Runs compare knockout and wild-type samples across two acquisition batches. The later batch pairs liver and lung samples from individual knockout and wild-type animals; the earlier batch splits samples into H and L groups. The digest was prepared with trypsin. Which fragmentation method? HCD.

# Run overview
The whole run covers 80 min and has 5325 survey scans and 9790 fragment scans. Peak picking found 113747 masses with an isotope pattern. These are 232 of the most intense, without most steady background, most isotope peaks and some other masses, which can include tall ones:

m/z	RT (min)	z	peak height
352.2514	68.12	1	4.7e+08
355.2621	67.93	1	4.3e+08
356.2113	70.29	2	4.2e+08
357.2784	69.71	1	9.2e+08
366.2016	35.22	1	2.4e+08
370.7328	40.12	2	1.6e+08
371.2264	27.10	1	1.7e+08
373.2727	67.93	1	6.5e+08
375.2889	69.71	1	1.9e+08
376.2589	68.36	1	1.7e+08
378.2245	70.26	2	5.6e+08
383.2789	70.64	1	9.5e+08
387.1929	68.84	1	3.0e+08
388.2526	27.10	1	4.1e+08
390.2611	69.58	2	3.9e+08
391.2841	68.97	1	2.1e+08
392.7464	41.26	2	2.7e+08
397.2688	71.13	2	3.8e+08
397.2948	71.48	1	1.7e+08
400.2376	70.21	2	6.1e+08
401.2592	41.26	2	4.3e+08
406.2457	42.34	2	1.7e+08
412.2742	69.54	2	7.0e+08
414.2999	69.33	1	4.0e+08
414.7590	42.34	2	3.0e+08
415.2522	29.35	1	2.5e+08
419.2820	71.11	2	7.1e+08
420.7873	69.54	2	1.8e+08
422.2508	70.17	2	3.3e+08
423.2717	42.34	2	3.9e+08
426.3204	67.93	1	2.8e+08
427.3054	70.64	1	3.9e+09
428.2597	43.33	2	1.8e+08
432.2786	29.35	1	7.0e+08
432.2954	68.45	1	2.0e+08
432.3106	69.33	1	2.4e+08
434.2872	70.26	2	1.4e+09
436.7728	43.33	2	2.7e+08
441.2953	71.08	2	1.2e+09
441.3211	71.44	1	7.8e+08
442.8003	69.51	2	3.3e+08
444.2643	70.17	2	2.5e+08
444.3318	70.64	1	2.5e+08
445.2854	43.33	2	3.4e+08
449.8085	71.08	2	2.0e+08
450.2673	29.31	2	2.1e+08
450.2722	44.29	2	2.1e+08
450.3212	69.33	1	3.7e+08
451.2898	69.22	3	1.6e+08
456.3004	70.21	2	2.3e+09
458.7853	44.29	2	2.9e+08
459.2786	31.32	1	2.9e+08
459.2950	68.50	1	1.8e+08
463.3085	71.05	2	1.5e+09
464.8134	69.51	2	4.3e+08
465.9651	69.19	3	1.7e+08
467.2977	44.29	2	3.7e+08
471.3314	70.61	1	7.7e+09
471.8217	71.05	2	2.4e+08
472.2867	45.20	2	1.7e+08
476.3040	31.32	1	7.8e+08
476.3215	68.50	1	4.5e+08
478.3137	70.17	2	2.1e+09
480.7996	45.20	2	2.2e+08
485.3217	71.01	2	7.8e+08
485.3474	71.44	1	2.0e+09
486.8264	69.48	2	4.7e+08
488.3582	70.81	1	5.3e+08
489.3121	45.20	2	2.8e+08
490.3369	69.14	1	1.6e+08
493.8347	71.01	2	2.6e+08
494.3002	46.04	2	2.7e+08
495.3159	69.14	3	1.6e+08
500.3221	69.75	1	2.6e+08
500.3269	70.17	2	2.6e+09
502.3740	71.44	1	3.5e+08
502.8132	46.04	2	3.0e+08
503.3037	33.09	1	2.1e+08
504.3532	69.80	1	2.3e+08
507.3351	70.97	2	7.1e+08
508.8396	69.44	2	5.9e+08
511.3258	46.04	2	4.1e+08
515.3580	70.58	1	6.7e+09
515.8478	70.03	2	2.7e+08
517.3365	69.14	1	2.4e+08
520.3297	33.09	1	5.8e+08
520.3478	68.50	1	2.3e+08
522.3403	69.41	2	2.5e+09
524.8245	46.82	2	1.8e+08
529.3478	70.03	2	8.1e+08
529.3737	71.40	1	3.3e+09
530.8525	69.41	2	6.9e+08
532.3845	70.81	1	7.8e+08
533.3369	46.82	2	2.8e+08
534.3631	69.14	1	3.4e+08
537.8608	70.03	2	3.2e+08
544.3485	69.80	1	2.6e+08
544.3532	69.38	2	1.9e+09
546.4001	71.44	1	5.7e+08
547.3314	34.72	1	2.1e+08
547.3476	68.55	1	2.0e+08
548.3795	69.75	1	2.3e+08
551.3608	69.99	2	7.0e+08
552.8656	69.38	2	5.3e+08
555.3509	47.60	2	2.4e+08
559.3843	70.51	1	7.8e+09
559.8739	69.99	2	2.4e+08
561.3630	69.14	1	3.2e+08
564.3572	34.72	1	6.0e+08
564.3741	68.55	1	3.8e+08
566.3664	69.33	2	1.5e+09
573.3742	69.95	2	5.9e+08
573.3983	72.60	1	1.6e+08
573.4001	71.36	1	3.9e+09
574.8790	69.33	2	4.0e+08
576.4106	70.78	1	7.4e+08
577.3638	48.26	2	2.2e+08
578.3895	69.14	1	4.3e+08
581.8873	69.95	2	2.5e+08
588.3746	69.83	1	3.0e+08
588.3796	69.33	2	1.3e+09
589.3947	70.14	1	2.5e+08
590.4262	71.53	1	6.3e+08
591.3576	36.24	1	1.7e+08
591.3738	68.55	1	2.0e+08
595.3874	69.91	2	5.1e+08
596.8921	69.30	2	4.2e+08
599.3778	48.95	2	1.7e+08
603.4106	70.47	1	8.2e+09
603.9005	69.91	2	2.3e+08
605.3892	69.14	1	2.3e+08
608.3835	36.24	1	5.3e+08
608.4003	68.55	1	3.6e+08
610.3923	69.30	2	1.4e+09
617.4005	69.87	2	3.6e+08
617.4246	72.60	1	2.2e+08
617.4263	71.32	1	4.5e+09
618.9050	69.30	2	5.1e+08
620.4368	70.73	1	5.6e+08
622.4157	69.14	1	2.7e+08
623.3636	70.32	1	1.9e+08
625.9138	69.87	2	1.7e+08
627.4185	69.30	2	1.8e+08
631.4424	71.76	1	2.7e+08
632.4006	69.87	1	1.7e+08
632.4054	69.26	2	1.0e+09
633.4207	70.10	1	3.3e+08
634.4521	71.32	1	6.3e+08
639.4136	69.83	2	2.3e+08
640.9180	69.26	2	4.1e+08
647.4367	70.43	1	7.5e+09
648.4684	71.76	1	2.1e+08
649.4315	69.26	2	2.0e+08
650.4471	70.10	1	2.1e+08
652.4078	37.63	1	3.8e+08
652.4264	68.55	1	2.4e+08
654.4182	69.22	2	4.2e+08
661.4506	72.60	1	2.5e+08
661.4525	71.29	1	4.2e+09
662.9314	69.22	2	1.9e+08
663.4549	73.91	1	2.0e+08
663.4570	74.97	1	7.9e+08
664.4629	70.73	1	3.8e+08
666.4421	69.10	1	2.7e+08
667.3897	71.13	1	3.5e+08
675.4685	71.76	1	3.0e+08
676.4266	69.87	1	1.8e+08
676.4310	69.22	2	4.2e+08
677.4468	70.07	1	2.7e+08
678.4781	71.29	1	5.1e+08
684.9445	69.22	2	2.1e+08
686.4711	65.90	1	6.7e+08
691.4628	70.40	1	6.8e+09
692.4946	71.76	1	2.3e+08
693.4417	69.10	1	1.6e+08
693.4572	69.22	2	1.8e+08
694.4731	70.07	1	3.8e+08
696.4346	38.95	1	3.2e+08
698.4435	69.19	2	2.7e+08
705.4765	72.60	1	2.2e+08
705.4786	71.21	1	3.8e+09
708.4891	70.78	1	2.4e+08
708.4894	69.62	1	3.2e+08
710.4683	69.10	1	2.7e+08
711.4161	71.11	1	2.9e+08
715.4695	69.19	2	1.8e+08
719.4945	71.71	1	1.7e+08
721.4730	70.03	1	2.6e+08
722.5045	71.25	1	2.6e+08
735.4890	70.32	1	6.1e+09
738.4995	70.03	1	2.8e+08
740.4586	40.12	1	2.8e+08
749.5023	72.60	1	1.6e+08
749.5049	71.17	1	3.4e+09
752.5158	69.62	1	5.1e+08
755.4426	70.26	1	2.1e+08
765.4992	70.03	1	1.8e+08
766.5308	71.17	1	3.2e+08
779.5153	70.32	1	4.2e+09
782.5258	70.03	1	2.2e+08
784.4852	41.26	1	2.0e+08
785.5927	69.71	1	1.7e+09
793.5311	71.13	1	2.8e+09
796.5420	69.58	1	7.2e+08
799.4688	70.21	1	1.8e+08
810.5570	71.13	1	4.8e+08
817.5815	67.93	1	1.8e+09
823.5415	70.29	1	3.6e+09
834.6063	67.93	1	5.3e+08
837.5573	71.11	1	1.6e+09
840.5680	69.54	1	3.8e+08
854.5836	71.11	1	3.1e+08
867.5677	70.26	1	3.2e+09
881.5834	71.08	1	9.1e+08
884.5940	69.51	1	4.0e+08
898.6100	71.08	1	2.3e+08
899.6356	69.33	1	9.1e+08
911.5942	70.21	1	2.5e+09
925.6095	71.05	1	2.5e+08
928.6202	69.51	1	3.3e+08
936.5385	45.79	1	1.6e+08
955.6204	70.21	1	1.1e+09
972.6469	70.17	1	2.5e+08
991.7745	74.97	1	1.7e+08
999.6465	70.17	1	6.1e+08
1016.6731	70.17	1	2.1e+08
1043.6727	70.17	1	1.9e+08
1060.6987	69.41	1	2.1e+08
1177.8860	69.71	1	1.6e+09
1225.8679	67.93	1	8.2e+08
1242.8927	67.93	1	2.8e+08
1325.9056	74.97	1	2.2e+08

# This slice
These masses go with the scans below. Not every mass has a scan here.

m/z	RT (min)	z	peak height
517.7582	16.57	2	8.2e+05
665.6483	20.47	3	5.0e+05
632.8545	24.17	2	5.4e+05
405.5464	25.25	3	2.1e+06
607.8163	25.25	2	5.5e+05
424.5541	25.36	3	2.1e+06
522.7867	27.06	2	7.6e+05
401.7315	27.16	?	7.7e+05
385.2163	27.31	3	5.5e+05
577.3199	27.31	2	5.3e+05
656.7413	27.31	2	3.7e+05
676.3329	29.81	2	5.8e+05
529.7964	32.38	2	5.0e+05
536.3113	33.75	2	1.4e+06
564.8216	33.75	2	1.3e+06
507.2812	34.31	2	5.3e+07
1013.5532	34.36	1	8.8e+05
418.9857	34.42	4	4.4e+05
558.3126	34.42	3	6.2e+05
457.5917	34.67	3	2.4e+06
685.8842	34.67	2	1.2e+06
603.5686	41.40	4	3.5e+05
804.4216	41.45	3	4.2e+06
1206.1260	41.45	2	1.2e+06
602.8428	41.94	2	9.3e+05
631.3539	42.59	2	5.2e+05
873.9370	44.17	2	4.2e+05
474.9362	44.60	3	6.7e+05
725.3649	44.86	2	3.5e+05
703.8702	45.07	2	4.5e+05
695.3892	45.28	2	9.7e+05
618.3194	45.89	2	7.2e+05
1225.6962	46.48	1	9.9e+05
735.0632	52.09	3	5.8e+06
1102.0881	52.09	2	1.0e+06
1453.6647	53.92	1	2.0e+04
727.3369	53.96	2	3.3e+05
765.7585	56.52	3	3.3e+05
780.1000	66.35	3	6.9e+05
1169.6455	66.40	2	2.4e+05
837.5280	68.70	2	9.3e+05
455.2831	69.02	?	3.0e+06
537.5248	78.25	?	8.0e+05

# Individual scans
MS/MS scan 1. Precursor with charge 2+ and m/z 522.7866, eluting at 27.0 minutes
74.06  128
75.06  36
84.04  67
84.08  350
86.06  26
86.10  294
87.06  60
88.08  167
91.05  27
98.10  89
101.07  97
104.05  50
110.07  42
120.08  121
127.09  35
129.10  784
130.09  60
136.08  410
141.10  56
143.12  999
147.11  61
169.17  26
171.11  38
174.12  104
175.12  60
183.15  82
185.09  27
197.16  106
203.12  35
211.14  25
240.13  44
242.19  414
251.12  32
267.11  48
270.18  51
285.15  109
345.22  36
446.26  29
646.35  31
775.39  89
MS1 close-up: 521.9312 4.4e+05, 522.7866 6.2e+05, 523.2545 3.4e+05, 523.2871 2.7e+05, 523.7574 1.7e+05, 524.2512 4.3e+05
Fragment assignments:
y1	175.12
y3	345.22
y6	646.35
y7	775.39
b1	171.11
b2	270.18
a1	143.12
a2	242.19
imm. T	74.06
imm. E-H2O	84.04
imm. L/I	86.10
Proposed peptide: [Carbamidomethyl]-LVEATEGLR
Certainty: 50%

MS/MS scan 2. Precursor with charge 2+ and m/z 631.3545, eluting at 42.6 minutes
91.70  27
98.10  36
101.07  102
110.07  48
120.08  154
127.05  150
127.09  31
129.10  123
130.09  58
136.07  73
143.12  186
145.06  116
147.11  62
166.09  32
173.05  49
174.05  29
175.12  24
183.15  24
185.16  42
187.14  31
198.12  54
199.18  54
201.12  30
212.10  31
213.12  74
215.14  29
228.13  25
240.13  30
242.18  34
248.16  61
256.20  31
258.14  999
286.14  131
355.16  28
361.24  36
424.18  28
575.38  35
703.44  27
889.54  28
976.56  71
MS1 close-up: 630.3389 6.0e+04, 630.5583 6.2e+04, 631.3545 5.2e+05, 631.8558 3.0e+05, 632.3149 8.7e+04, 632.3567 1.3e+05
Fragment assignments:
y1	147.11
y2	248.16
y3	361.24
y5	575.38
y6	703.44
y9	976.56
b1	173.05
b2	286.14
y1-H2O	129.10
y1-NH3	130.09
b3-H2O	355.16
a1	145.06
a2	258.14
int. TL-CO	187.14
int. LS	201.12
int. TL	215.14
int. VQ	228.13
imm. Q	101.07
Proposed peptide: [Carbamidomethyl]-DLSSVQTLLTK
Certainty: 85%

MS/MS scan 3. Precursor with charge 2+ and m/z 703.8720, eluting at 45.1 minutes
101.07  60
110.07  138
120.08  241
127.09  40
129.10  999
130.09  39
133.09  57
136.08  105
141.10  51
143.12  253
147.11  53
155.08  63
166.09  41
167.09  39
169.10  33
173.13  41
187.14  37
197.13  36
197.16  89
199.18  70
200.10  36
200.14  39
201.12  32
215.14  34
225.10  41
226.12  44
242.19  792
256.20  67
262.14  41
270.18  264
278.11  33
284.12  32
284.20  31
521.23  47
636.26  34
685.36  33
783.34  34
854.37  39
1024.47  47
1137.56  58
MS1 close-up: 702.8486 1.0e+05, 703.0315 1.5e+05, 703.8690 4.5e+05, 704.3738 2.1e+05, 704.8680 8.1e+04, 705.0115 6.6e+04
Fragment assignments:
y1	147.11
y2	262.14
y4	521.23
y5	636.26
y6	783.34
y7	854.37
y9	1024.47
y10	1137.56
b2	270.18
y1-NH3	130.09
a1	129.10
a2	242.19
int. IIG	284.20
imm. F	120.08
Proposed peptide: [Carbamidomethyl]-VIIGLAFDC[Carbamidomethyl]VDK
Certainty: 75%

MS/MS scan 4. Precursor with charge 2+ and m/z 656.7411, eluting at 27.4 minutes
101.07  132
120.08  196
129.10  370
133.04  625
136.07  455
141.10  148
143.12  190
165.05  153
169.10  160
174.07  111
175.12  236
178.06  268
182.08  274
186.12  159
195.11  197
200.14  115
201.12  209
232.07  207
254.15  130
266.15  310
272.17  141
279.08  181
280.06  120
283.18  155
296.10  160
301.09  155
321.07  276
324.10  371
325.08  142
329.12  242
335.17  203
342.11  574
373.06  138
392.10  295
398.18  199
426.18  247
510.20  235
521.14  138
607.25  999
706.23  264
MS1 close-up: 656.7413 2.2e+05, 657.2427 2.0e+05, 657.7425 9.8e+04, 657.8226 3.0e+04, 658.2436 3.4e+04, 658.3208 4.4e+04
Fragment assignments:
y1	182.08
y2	342.11
y4	510.20
y5	607.25
b2	321.07
b3	392.10
b4	521.14
b6	706.23
y2-H2O	324.10
a1	133.04
int. PA-CO	141.10
int. PA	169.10
int. PP	195.11
int. C[Carbamidomethyl]A	232.07
int. PPA	266.15
int. PAC[Carbamidomethyl]	329.12
int. PPAC[Carbamidomethyl]	426.18
imm. Y	136.07
Proposed peptide: C[Carbamidomethyl]C[Carbamidomethyl]AEANPPAC[Carbamidomethyl]Y
Certainty: 99%

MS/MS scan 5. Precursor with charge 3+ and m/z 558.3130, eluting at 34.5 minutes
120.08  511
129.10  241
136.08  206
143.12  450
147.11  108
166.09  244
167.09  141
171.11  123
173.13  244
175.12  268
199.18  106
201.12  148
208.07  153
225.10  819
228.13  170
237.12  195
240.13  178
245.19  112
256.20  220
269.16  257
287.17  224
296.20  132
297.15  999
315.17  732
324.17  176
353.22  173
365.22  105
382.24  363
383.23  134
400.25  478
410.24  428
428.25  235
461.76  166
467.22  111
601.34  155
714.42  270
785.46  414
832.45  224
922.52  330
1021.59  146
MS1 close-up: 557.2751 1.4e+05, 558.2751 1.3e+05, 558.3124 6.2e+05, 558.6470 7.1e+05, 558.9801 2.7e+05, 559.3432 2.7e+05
Fragment assignments:
y1	175.12
y5	601.34
y6	714.42
y7	785.46
y8	922.52
y8^2	461.76
y9	1021.59
b2	225.10
b3	324.17
int. VGTG	315.17
Proposed peptide: SHVGTGIVHAINNVVR
Certainty: 99%

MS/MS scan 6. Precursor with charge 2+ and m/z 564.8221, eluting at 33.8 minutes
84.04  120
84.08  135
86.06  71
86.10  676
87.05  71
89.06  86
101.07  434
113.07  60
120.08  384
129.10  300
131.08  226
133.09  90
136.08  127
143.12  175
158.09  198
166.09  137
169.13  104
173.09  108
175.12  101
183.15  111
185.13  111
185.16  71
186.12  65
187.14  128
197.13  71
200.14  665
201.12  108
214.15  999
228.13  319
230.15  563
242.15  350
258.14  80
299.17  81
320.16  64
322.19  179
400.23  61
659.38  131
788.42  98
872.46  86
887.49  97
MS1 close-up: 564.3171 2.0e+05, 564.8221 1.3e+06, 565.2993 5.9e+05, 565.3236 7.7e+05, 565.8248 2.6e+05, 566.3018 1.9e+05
Fragment assignments:
y1	175.12
y7	659.38
y8	788.42
y9	887.49
b2	242.15
y1-NH3	158.09
a1	101.07
a2	214.15
int. GGI	228.13
imm. E-H2O	84.04
imm. L/I	86.10
Proposed peptide: [Carbamidomethyl]-ALVEGGGILSR
Certainty: 35%

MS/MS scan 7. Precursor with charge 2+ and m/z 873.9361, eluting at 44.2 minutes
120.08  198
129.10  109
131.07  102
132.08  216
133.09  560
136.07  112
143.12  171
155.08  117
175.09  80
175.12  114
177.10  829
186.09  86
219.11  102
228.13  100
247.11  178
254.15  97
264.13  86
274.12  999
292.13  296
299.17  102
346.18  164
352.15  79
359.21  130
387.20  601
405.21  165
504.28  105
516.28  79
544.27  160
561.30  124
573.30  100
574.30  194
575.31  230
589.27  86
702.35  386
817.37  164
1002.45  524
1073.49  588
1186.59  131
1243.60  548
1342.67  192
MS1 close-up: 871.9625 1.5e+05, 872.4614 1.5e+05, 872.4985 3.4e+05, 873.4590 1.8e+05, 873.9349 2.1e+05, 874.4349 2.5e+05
Fragment assignments:
y1	175.12
y3	346.18
y5	589.27
y6	702.35
y7	817.37
y9	1002.45
y10	1073.49
y12	1243.60
y13	1342.67
b2	292.13
b3	405.21
b4	504.28
b5	561.30
b2-H2O	274.12
b3-H2O	387.20
a1	177.10
a2	264.13
int. GQ	186.09
int. LN	228.13
int. GIAG	299.17
imm. F	120.08
Proposed peptide: [Carbamidomethyl]-FSLVGIAGQDLNEGNR
Certainty: 35%

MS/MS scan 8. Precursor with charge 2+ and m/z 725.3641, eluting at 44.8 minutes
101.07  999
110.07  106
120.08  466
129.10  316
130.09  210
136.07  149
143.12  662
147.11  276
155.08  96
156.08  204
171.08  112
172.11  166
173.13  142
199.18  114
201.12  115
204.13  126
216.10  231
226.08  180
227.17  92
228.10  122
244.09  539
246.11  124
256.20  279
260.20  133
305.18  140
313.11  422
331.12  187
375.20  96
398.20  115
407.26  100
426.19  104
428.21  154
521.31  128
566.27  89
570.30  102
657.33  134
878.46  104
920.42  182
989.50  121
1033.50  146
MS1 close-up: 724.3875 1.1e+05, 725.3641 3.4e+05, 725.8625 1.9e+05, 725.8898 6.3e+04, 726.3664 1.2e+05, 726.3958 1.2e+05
Fragment assignments:
y1	147.11
y2	260.20
y3	407.26
y4	521.31
y7	878.46
b2	244.09
b3	331.12
y1-H2O	129.10
y1-NH3	130.09
b2-H2O	226.08
b3-H2O	313.11
b4-H2O	426.19
a1	101.07
a2	216.10
int. SL-CO	173.13
int. SL	201.12
int. INF	375.20
imm. F	120.08
Proposed peptide: [Carbamidomethyl]-ADSLQDEINFLK
Certainty: 70%

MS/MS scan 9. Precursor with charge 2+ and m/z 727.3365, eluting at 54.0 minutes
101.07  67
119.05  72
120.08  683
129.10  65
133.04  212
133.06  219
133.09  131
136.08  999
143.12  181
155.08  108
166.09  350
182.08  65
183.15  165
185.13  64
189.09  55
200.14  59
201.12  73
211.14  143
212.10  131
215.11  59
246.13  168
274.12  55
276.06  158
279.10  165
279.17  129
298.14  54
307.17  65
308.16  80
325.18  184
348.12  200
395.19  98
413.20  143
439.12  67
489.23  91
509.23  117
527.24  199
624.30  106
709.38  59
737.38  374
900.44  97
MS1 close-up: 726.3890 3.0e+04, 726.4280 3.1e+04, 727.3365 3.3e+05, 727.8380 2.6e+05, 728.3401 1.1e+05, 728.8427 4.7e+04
Fragment assignments:
y1	166.09
y2	279.17
b2	212.10
b3	325.18
b5	527.24
b6	624.30
b7	737.38
b8	900.44
b3-H2O	307.17
b3-NH3	308.16
b4-NH3	395.19
b5-H2O	509.23
int. PL-CO	183.15
int. LS	201.12
int. PL	211.14
int. C[Carbamidomethyl]I-CO	246.13
int. C[Carbamidomethyl]I	274.12
int. DC[Carbamidomethyl]	276.06
int. YD	279.10
int. PLSD	413.20
int. YDC[Carbamidomethyl]	439.12
int. DPLY	489.23
imm. F	120.08
imm. C(cam)	133.04
imm. Y	136.08
Proposed peptide: NPLSDPLYDC[Carbamidomethyl]IF
Certainty: 99%

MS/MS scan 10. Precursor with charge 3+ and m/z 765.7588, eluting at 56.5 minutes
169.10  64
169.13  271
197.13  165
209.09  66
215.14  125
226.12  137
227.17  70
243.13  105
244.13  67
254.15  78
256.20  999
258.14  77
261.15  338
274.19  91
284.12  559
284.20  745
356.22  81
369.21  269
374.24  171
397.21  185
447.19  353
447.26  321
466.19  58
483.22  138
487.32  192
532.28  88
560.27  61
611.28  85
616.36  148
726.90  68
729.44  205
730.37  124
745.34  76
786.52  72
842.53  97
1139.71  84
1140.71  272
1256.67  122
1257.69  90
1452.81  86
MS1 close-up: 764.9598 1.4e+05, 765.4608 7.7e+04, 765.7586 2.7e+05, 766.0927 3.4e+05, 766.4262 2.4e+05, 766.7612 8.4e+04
Fragment assignments:
y2	261.15
y3	374.24
y4	487.32
y5	616.36
y6	729.44
y7	842.53
y11	1256.67
y13	1452.81
y13^2	726.90
b2	284.20
b3	447.26
b6	730.37
y2-NH3	244.13
y6-H2O^2	356.22
a2	256.20
int. PA	169.10
int. PV-CO	169.13
int. PV	197.13
int. LE-CO	215.14
int. LL	227.17
int. LE	243.13
int. PVG	254.15
int. PAD	284.12
int. PADI	397.21
int. YPAD	447.19
int. PVGND	483.22
int. PVGNDQ	611.28
Proposed peptide: [Carbamidomethyl]-LLYPADIPVGNDQLLELLNK
Certainty: 70%

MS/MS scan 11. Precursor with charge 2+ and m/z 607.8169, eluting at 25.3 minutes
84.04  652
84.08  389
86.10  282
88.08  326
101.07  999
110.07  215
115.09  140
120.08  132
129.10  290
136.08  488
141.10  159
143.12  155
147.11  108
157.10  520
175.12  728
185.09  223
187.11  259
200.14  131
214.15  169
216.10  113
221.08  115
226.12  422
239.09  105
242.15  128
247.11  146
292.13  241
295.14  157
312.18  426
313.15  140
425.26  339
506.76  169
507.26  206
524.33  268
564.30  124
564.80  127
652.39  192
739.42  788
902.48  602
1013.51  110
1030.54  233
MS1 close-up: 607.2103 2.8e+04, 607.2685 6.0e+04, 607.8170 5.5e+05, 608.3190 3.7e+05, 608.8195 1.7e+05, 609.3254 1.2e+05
Fragment assignments:
y1	175.12
y2	312.18
y3	425.26
y4	524.33
y5	652.39
y6	739.42
y7	902.48
y8	1030.54
y9^2	564.30
b2	185.09
b3	313.15
y8-NH3	1013.51
y8-H2O^2	506.76
y8-NH3^2	507.26
b3-H2O	295.14
a2	157.10
int. SQ	216.10
int. PQ	226.12
int. QY	292.13
imm. Q-NH3	84.04
imm. L/I	86.10
imm. Q	101.07
imm. H	110.07
imm. Y	136.08
y9^2 M+1	564.80
Proposed peptide: SPQYSQVIHR
Certainty: 99%

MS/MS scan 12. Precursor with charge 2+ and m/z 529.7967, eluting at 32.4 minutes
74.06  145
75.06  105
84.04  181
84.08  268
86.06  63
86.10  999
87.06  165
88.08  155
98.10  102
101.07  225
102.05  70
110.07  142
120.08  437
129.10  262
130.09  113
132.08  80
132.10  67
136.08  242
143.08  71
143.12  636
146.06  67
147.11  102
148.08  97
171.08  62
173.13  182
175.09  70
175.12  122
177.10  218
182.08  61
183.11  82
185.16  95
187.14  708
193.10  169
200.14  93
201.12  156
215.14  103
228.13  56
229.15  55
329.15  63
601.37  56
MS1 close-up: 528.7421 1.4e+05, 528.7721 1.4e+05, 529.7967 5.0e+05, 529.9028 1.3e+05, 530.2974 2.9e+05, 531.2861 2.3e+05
Fragment assignments:
y1	175.12
y5	601.37
b2	215.14
a1	74.06
a2	187.14
imm. E-H2O	84.04
imm. L/I	86.10
imm. N	87.06
imm. E	102.05
Proposed peptide: TLNEEILAR
Certainty: 35%

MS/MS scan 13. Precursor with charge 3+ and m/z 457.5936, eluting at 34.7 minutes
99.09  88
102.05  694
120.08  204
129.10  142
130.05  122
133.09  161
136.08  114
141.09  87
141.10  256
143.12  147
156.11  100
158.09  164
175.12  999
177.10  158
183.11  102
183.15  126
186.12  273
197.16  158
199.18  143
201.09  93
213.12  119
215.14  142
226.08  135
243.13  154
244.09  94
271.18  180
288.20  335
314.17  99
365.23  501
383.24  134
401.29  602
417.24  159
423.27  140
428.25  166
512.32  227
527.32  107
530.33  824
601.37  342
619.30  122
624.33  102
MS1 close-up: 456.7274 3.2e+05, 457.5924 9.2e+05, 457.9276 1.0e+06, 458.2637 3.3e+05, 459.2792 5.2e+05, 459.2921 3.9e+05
Fragment assignments:
y1	175.12
y2	288.20
y3	401.29
y4	530.33
y5	601.37
b1	186.12
b3	428.25
b4	527.32
y1-NH3	158.09
y2-NH3	271.18
y4-H2O	512.32
b2-H2O^2	141.10
b5-NH3	624.33
int. EA	201.09
int. LE-CO	215.14
int. NE-H2O	226.08
int. LE	243.13
int. NE	244.09
int. AEL	314.17
imm. E	102.05
Proposed peptide: [Carbamidomethyl]-KLEVNEAELLR
Certainty: 90%

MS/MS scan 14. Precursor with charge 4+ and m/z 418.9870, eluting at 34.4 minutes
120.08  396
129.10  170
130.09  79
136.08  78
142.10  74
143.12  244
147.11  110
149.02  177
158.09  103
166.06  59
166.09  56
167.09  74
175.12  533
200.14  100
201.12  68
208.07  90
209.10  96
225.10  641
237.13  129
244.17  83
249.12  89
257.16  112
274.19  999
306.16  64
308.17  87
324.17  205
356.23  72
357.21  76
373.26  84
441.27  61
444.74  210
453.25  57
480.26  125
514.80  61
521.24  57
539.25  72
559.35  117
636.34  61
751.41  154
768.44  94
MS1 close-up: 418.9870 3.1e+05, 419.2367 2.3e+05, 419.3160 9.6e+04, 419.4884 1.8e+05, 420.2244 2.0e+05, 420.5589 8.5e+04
The same neutral mass as scan 5, in a different charge state and at about the same time. Recurring here: that scan's b2, b3 and y1.
Fragment assignments:
y1	175.12
y2	274.19
y3	373.26
b2	225.10
b3	324.17
b6	539.25
b8	751.41
b9^2	444.74
b10^2	480.26
y1-NH3	158.09
y2-NH3	257.16
y3-NH3	356.23
y7-NH3	768.44
y8-NH3^2	453.25
b3-H2O	306.16
b6-H2O	521.24
int. HA	209.10
int. HV	237.13
int. VHA	308.17
Proposed peptide: SHVGTGIVHAINNVVR
Certainty: 99%

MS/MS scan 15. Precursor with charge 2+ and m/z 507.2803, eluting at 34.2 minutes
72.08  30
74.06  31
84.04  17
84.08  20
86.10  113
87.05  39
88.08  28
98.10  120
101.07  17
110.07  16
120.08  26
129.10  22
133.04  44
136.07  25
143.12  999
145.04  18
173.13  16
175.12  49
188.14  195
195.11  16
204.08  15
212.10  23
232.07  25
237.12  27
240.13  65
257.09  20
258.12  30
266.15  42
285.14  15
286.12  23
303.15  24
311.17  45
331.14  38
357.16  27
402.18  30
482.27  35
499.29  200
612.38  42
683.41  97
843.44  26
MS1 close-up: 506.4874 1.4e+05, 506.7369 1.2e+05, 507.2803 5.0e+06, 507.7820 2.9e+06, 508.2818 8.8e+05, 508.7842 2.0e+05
Fragment assignments:
y1	175.12
y4	499.29
y5	612.38
y6	683.41
y7	843.44
b2	331.14
b3	402.18
y4-NH3	482.27
a1	143.12
a2	303.15
int. C[Carbamidomethyl]A-CO	204.08
int. PN	212.10
int. C[Carbamidomethyl]A	232.07
imm. L/I	86.10
imm. N	87.05
imm. C(cam)	133.04
Proposed peptide: [Carbamidomethyl]-LC[Carbamidomethyl]AIPNLR
Certainty: 90%

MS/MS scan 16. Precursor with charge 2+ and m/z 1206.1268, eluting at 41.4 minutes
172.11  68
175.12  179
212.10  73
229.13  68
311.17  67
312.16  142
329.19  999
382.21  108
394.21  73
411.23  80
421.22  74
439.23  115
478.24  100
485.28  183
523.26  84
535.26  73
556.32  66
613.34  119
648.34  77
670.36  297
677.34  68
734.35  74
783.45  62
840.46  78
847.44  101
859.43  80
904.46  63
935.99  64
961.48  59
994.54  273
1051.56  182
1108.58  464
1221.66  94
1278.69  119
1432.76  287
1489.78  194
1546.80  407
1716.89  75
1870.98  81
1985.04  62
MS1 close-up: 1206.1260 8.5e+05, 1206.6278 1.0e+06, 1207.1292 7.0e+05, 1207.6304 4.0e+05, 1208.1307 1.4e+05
Fragment assignments:
y1	175.12
y3	329.19
y5	485.28
y6	556.32
y7	613.34
y8	670.36
y9	783.45
y10	840.46
y12	994.54
y13	1051.56
y14	1108.58
y15	1221.66
y16	1278.69
y18	1432.76
y19	1489.78
y20	1546.80
y22	1716.89
y24	1870.98
y24^2	935.99
y3-NH3	312.16
y4-NH3	411.23
b8-H2O	523.26
b10-H2O	677.34
b11-H2O	734.35
b12-H2O	847.44
b13-H2O	904.46
b14-H2O	961.48
a3	172.11
int. GGP	212.10
int. PGGLG	382.21
int. PGGLGG	439.23
Proposed peptide: GAAGGLGGPGGLGGPGGLGGPGGLGGAGVPGR
Certainty: 99%

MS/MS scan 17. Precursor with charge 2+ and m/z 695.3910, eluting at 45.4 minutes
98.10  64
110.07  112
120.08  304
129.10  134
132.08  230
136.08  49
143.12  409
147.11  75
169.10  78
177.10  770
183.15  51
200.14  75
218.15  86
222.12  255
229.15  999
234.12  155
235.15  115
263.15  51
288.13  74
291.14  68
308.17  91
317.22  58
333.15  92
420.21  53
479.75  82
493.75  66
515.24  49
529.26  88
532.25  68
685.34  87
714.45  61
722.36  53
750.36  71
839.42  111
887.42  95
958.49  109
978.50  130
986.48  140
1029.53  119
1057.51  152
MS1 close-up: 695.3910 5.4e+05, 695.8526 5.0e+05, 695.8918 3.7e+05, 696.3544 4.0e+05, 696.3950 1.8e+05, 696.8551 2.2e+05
Fragment assignments:
y1	147.11
y2	218.15
y3	317.22
y7	714.45
b2	333.15
y1-H2O	129.10
y2-H2O	200.14
a1	177.10
imm. F	120.08
Proposed peptide: [Carbamidomethyl]-FQTELGNLLVAK
Certainty: 40%

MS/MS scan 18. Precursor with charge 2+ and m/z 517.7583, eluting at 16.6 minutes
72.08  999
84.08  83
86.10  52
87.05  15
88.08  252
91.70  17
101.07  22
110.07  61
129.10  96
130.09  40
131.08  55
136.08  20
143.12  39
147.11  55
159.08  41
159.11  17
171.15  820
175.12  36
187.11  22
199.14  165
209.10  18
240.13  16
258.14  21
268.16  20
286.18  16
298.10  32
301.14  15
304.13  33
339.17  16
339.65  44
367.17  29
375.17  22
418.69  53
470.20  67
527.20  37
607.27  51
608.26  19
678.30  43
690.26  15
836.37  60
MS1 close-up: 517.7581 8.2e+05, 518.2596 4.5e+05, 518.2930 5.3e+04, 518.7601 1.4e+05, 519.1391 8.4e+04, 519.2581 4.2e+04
Fragment assignments:
y1	147.11
y3	470.20
y4	607.27
y4^2	304.13
y5	678.30
y5^2	339.65
y6^2	375.17
y7	836.37
y7^2	418.69
b2	199.14
b3	286.18
y1-H2O	129.10
y1-NH3	130.09
b3-H2O	268.16
a2	171.15
int. SA-CO	131.08
int. SA	159.08
int. VS-CO	159.11
int. VS	187.11
int. AH	209.10
int. VSA-H2O	240.13
int. VSA	258.14
int. HC[Carbamidomethyl]	298.10
int. SAAH	367.17
imm. V	72.08
imm. K-NH3	84.08
imm. H	110.07
imm. Y	136.08
Proposed peptide: VVSAAHC[Carbamidomethyl]YK
Certainty: 99%

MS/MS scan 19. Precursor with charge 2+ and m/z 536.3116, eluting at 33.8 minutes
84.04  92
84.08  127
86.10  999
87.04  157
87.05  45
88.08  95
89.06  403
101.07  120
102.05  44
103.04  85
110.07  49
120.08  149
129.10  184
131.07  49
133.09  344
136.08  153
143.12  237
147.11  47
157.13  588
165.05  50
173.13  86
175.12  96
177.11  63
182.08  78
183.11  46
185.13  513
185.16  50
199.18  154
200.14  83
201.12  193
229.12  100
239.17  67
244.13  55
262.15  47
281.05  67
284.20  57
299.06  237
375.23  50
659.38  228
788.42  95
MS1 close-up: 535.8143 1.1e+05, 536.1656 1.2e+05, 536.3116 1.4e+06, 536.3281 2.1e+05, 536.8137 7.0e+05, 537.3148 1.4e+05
Fragment assignments:
y1	175.12
y2	262.15
y3	375.23
y7	659.38
y8	788.42
b2	185.13
b3	284.20
a2	157.13
int. LS-CO	173.13
int. LS-H2O	183.11
int. LS	201.12
int. VE	229.12
imm. E-H2O	84.04
imm. L/I	86.10
imm. E	102.05
Proposed peptide: ALVEGGGILSR
Certainty: 99%

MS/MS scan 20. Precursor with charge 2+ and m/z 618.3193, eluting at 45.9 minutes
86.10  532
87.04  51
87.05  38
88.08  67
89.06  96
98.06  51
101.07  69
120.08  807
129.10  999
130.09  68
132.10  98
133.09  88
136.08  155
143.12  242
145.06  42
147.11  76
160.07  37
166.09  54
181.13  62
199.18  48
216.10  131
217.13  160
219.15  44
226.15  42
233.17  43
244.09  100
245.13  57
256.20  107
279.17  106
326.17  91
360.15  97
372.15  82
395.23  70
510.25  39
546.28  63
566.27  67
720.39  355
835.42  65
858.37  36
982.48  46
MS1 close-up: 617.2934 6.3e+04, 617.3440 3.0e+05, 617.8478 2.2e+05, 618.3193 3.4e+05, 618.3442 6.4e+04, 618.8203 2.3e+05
Fragment assignments:
y1	147.11
y3	395.23
y4	510.25
y6	720.39
y7	835.42
y8	982.48
y1-NH3	130.09
a1	129.10
a2	226.15
int. PF-CO	217.13
int. PF	245.13
int. DPL	326.17
int. PFD	360.15
imm. L/I	86.10
imm. F	120.08
Proposed peptide: [Carbamidomethyl]-VPFDPLDTFK
Certainty: 75%

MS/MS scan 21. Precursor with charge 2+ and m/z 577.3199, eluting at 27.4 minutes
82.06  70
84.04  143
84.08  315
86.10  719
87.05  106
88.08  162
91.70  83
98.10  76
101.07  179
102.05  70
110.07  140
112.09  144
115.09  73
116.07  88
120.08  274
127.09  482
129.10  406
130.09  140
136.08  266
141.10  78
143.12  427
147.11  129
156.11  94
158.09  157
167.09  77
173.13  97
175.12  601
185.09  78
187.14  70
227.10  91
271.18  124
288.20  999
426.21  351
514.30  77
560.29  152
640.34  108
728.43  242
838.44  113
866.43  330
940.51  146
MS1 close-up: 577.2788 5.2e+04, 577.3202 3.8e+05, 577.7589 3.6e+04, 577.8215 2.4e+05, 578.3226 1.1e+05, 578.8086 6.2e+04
Fragment assignments:
y1	175.12
y2	288.20
y4	514.30
y6	728.43
y8	940.51
b3	426.21
b5	640.34
b7	866.43
y1-NH3	158.09
y2-NH3	271.18
a7	838.44
int. PE	227.10
imm. E-H2O	84.04
imm. L/I	86.10
imm. E	102.05
imm. R-NH3	112.09
Proposed peptide: [Carbamidomethyl]-RPDITPELR
Certainty: 85%

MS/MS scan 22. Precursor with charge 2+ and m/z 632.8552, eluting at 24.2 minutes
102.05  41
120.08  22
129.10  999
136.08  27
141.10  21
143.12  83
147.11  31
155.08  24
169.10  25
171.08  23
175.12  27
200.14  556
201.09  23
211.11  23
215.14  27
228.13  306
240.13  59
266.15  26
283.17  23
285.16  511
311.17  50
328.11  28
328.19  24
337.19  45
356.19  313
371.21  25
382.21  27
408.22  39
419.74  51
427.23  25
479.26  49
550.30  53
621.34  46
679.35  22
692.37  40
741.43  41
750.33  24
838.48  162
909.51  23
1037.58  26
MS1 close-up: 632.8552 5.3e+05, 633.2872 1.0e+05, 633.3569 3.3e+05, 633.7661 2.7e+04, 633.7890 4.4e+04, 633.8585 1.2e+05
Fragment assignments:
y1	147.11
y9	741.43
y9^2	371.21
y10	838.48
y10^2	419.74
y11	909.51
y13	1037.58
b2	228.13
b3	285.16
b4	356.19
b5	427.23
b7	621.34
b8	692.37
a1	129.10
a2	200.14
a4	328.19
int. AP-CO	141.10
int. AP	169.10
int. AAP	240.13
int. APP	266.15
int. PAAA	311.17
int. AAPP	337.19
int. PAAAA	382.21
int. PPAAA	408.22
int. PPAAAA	479.26
Proposed peptide: [Carbamidomethyl]-VAGAAPPAAAAAAAK
Certainty: 75%

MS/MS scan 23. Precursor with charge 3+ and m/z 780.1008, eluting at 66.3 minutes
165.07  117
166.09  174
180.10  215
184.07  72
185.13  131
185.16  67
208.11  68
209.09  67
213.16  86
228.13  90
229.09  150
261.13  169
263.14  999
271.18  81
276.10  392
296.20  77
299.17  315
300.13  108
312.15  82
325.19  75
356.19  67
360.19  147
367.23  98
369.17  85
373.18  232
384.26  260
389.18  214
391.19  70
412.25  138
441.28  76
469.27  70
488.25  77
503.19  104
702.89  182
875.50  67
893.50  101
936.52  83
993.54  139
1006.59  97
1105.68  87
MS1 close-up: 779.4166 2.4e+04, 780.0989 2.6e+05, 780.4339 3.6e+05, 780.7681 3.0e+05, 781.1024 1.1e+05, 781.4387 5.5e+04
Fragment assignments:
y1	166.09
y2	263.14
y3	391.19
b2	185.13
b4	299.17
b5	412.25
b6	469.27
b10	893.50
b11	1006.59
y3-H2O	373.18
b10-H2O	875.50
a4	271.18
a5	384.26
a6	441.28
int. LGG	228.13
int. NNA	300.13
int. PVD	312.15
int. GIGP	325.19
int. VIM[Oxidation]	360.19
int. IGPV	367.23
int. GPVD	369.17
int. IM[Oxidation]Q	389.18
int. VIM[Oxidation]Q	488.25
Proposed peptide: ALGGIGPVDLLVNNAALVIM[Oxidation]QPF
Certainty: 90%

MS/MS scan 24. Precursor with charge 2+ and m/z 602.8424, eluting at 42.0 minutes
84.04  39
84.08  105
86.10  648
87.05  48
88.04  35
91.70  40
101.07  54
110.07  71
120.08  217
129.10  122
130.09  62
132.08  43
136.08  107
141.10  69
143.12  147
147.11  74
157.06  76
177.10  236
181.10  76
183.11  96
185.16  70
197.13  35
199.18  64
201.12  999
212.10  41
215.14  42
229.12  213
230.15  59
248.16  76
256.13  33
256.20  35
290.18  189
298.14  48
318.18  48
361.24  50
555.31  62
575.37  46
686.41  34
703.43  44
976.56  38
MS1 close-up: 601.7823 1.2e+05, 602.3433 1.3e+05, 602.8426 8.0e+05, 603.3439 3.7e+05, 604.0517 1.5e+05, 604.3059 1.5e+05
Compared with scan 2, the neutral mass is about 57.02 Da lighter. Shared peaks include that scan's y1, y2, y3, y5, y6 and y9. Moved by the same mass: that scan's b2 to 229.12.
Fragment assignments:
y1	147.11
y2	248.16
y3	361.24
y5	575.37
y6	703.43
y9	976.56
b2	229.12
y1-H2O	129.10
y1-NH3	130.09
y2-H2O	230.15
y6-NH3	686.41
b3-H2O	298.14
a1	88.04
a2	201.12
int. TL-H2O	197.13
int. TL	215.14
imm. Q-NH3	84.04
imm. K-NH3	84.08
imm. L/I	86.10
imm. Q	101.07
Proposed peptide: DLSSVQTLLTK
Certainty: 99%

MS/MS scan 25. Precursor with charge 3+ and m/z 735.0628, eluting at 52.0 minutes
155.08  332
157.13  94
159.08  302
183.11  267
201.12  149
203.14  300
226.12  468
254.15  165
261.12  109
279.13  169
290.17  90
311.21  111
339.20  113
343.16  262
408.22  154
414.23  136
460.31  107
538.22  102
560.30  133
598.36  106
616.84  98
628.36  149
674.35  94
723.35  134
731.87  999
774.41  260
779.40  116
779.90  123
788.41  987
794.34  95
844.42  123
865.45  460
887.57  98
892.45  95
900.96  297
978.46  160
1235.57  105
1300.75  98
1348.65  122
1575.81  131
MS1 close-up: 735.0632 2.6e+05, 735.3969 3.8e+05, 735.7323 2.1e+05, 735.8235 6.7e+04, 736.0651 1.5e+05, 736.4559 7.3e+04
Fragment assignments:
y2	203.14
y3	290.17
y7	628.36
b4	414.23
b6	598.36
b12^2	560.30
b13^2	616.84
b14^2	674.35
b15^2	731.87
b16	1575.81
b16^2	788.41
b18^2	865.45
b19^2	900.96
b15-NH3^2	723.35
b16-H2O^2	779.40
b16-NH3^2	779.90
b19-NH3^2	892.45
int. PG	155.08
int. SA	159.08
int. LS-H2O	183.11
int. LS	201.12
int. PGA	226.12
int. LPGA	339.20
Proposed peptide: KVADALANAAGHLDDLPGALSAL
Certainty: 99%

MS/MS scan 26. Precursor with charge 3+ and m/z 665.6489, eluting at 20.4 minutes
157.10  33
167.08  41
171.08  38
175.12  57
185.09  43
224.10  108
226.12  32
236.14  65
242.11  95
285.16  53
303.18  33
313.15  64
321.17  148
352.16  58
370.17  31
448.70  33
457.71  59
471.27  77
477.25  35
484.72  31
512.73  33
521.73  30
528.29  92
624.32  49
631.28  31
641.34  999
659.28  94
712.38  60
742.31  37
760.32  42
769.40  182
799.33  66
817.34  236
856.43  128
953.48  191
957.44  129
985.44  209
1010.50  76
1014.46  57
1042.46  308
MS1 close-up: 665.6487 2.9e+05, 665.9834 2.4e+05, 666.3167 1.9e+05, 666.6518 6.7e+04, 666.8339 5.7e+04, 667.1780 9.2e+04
Fragment assignments:
y1	175.12
y7	641.34
y7^2	321.17
y8	712.38
y9	769.40
y10	856.43
y11	953.48
y11^2	477.25
y12	1010.50
b6	659.28
b7	760.32
b8	817.34
b9^2	457.71
b10	985.44
b11	1042.46
b11^2	521.73
b7-H2O	742.31
b8-H2O	799.33
b9-H2O^2	448.70
b11-H2O^2	512.73
a6	631.28
a10	957.44
a11	1014.46
int. PS-CO	157.10
int. PS-H2O	167.08
int. PS	185.09
int. GPS-H2O	224.10
int. GPA	226.12
int. GPS	242.11
int. AGPS	313.15
Proposed peptide: [Carbamidomethyl]-SGDRGETGPAGPSGAPGPAGSR
Certainty: 70%

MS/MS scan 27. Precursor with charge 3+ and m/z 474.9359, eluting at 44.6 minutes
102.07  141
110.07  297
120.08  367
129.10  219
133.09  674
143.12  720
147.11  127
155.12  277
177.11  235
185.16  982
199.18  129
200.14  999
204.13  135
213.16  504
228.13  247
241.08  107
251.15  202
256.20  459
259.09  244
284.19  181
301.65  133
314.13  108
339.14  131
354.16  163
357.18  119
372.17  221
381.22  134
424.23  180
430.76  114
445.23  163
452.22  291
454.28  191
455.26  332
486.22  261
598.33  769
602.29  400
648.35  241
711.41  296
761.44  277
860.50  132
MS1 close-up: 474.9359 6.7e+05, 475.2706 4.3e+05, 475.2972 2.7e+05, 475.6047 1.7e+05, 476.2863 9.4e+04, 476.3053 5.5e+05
Fragment assignments:
y1	147.11
y6	598.33
y7	711.41
b2	228.13
b3	357.18
b4	486.22
y1-H2O	129.10
a2	200.14
int. LIG	284.19
int. GGSH	339.14
int. LEE-H2O	354.16
int. LEE	372.17
imm. H	110.07
Proposed peptide: [Carbamidomethyl]-GLEELLIGGSHLK
Certainty: 70%

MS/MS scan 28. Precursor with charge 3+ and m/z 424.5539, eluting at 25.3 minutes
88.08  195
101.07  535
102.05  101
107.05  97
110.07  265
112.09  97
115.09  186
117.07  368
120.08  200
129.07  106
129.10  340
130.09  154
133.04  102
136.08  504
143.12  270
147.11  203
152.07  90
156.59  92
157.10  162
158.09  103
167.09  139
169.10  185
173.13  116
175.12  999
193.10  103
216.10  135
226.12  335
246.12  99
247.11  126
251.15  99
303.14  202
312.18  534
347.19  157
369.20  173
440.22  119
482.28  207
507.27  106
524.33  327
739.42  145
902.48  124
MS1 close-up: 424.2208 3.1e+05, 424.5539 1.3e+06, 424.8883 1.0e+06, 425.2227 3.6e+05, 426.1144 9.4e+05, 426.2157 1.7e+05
Compared with scan 11, this peptide measures about 57.02 Da heavier. The peaks in common include that scan's y1, y2, y4, y6 and y7.
Fragment assignments:
y1	175.12
y2	312.18
y2^2	156.59
y4	524.33
y6	739.42
y7	902.48
y1-NH3	158.09
a1	117.07
int. SQ	216.10
int. PQ	226.12
int. IH	251.15
imm. Q	101.07
imm. H	110.07
imm. R-NH3	112.09
imm. Y	136.08
Proposed peptide: [Carbamidomethyl]-SPQYSQVIHR
Certainty: 70%

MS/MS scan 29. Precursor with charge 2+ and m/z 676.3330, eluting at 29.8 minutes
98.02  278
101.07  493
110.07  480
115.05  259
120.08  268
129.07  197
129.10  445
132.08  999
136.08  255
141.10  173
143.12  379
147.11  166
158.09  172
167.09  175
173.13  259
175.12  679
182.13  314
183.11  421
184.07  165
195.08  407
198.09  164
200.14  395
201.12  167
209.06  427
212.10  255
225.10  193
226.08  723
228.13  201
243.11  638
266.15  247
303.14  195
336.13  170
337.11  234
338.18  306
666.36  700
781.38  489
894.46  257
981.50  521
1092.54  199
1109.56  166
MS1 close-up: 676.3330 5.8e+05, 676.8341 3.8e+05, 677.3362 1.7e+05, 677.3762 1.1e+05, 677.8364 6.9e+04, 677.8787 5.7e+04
Fragment assignments:
y1	175.12
y2	338.18
y5	666.36
y6	781.38
y7	894.46
y8	981.50
y9	1109.56
b2	243.11
y1-NH3	158.09
b2-H2O	225.10
b2-NH3	226.08
imm. Q	101.07
imm. Y	136.08
Proposed peptide: NQQSLDTNLYR
Certainty: 99%

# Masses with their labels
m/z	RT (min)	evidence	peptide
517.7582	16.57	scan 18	VVSAAHC[Carbamidomethyl]YK
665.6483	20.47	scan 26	[Carbamidomethyl]-SGDRGETGPAGPSGAPGPAGSR (uncertain)
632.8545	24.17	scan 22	[Carbamidomethyl]-VAGAAPPAAAAAAAK (uncertain)
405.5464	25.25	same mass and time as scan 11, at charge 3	SPQYSQVIHR
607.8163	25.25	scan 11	SPQYSQVIHR
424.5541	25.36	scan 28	[Carbamidomethyl]-SPQYSQVIHR (uncertain)
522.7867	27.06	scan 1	[Carbamidomethyl]-LVEATEGLR (uncertain)
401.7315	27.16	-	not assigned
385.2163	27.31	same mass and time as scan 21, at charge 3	[Carbamidomethyl]-RPDITPELR
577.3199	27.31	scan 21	[Carbamidomethyl]-RPDITPELR
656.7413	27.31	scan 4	C[Carbamidomethyl]C[Carbamidomethyl]AEANPPAC[Carbamidomethyl]Y
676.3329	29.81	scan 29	NQQSLDTNLYR
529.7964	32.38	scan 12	TLNEEILAR (only a guess)
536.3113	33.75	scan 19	ALVEGGGILSR
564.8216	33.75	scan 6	[Carbamidomethyl]-ALVEGGGILSR (only a guess)
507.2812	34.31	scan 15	[Carbamidomethyl]-LC[Carbamidomethyl]AIPNLR
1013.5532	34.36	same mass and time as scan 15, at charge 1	[Carbamidomethyl]-LC[Carbamidomethyl]AIPNLR
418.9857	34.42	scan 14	SHVGTGIVHAINNVVR
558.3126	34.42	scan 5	SHVGTGIVHAINNVVR
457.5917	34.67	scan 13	[Carbamidomethyl]-KLEVNEAELLR
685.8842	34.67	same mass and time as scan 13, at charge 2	[Carbamidomethyl]-KLEVNEAELLR
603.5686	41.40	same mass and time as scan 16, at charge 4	GAAGGLGGPGGLGGPGGLGGPGGLGGAGVPGR
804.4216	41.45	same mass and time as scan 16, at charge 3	GAAGGLGGPGGLGGPGGLGGPGGLGGAGVPGR
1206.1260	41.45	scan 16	GAAGGLGGPGGLGGPGGLGGPGGLGGAGVPGR
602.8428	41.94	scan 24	DLSSVQTLLTK
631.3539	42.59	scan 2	[Carbamidomethyl]-DLSSVQTLLTK
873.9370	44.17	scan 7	[Carbamidomethyl]-FSLVGIAGQDLNEGNR (only a guess)
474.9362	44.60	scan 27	[Carbamidomethyl]-GLEELLIGGSHLK (uncertain)
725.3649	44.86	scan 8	[Carbamidomethyl]-ADSLQDEINFLK (uncertain)
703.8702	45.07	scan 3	[Carbamidomethyl]-VIIGLAFDC[Carbamidomethyl]VDK (uncertain)
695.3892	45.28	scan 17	[Carbamidomethyl]-FQTELGNLLVAK (only a guess)
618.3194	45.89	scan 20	[Carbamidomethyl]-VPFDPLDTFK (uncertain)
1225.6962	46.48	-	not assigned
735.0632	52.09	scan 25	KVADALANAAGHLDDLPGALSAL
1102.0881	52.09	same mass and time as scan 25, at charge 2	KVADALANAAGHLDDLPGALSAL
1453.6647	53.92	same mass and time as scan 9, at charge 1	NPLSDPLYDC[Carbamidomethyl]IF
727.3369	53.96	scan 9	NPLSDPLYDC[Carbamidomethyl]IF
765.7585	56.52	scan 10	[Carbamidomethyl]-LLYPADIPVGNDQLLELLNK (uncertain)
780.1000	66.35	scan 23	ALGGIGPVDLLVNNAALVIM[Oxidation]QPF
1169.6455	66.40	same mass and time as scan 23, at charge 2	ALGGIGPVDLLVNNAALVIM[Oxidation]QPF
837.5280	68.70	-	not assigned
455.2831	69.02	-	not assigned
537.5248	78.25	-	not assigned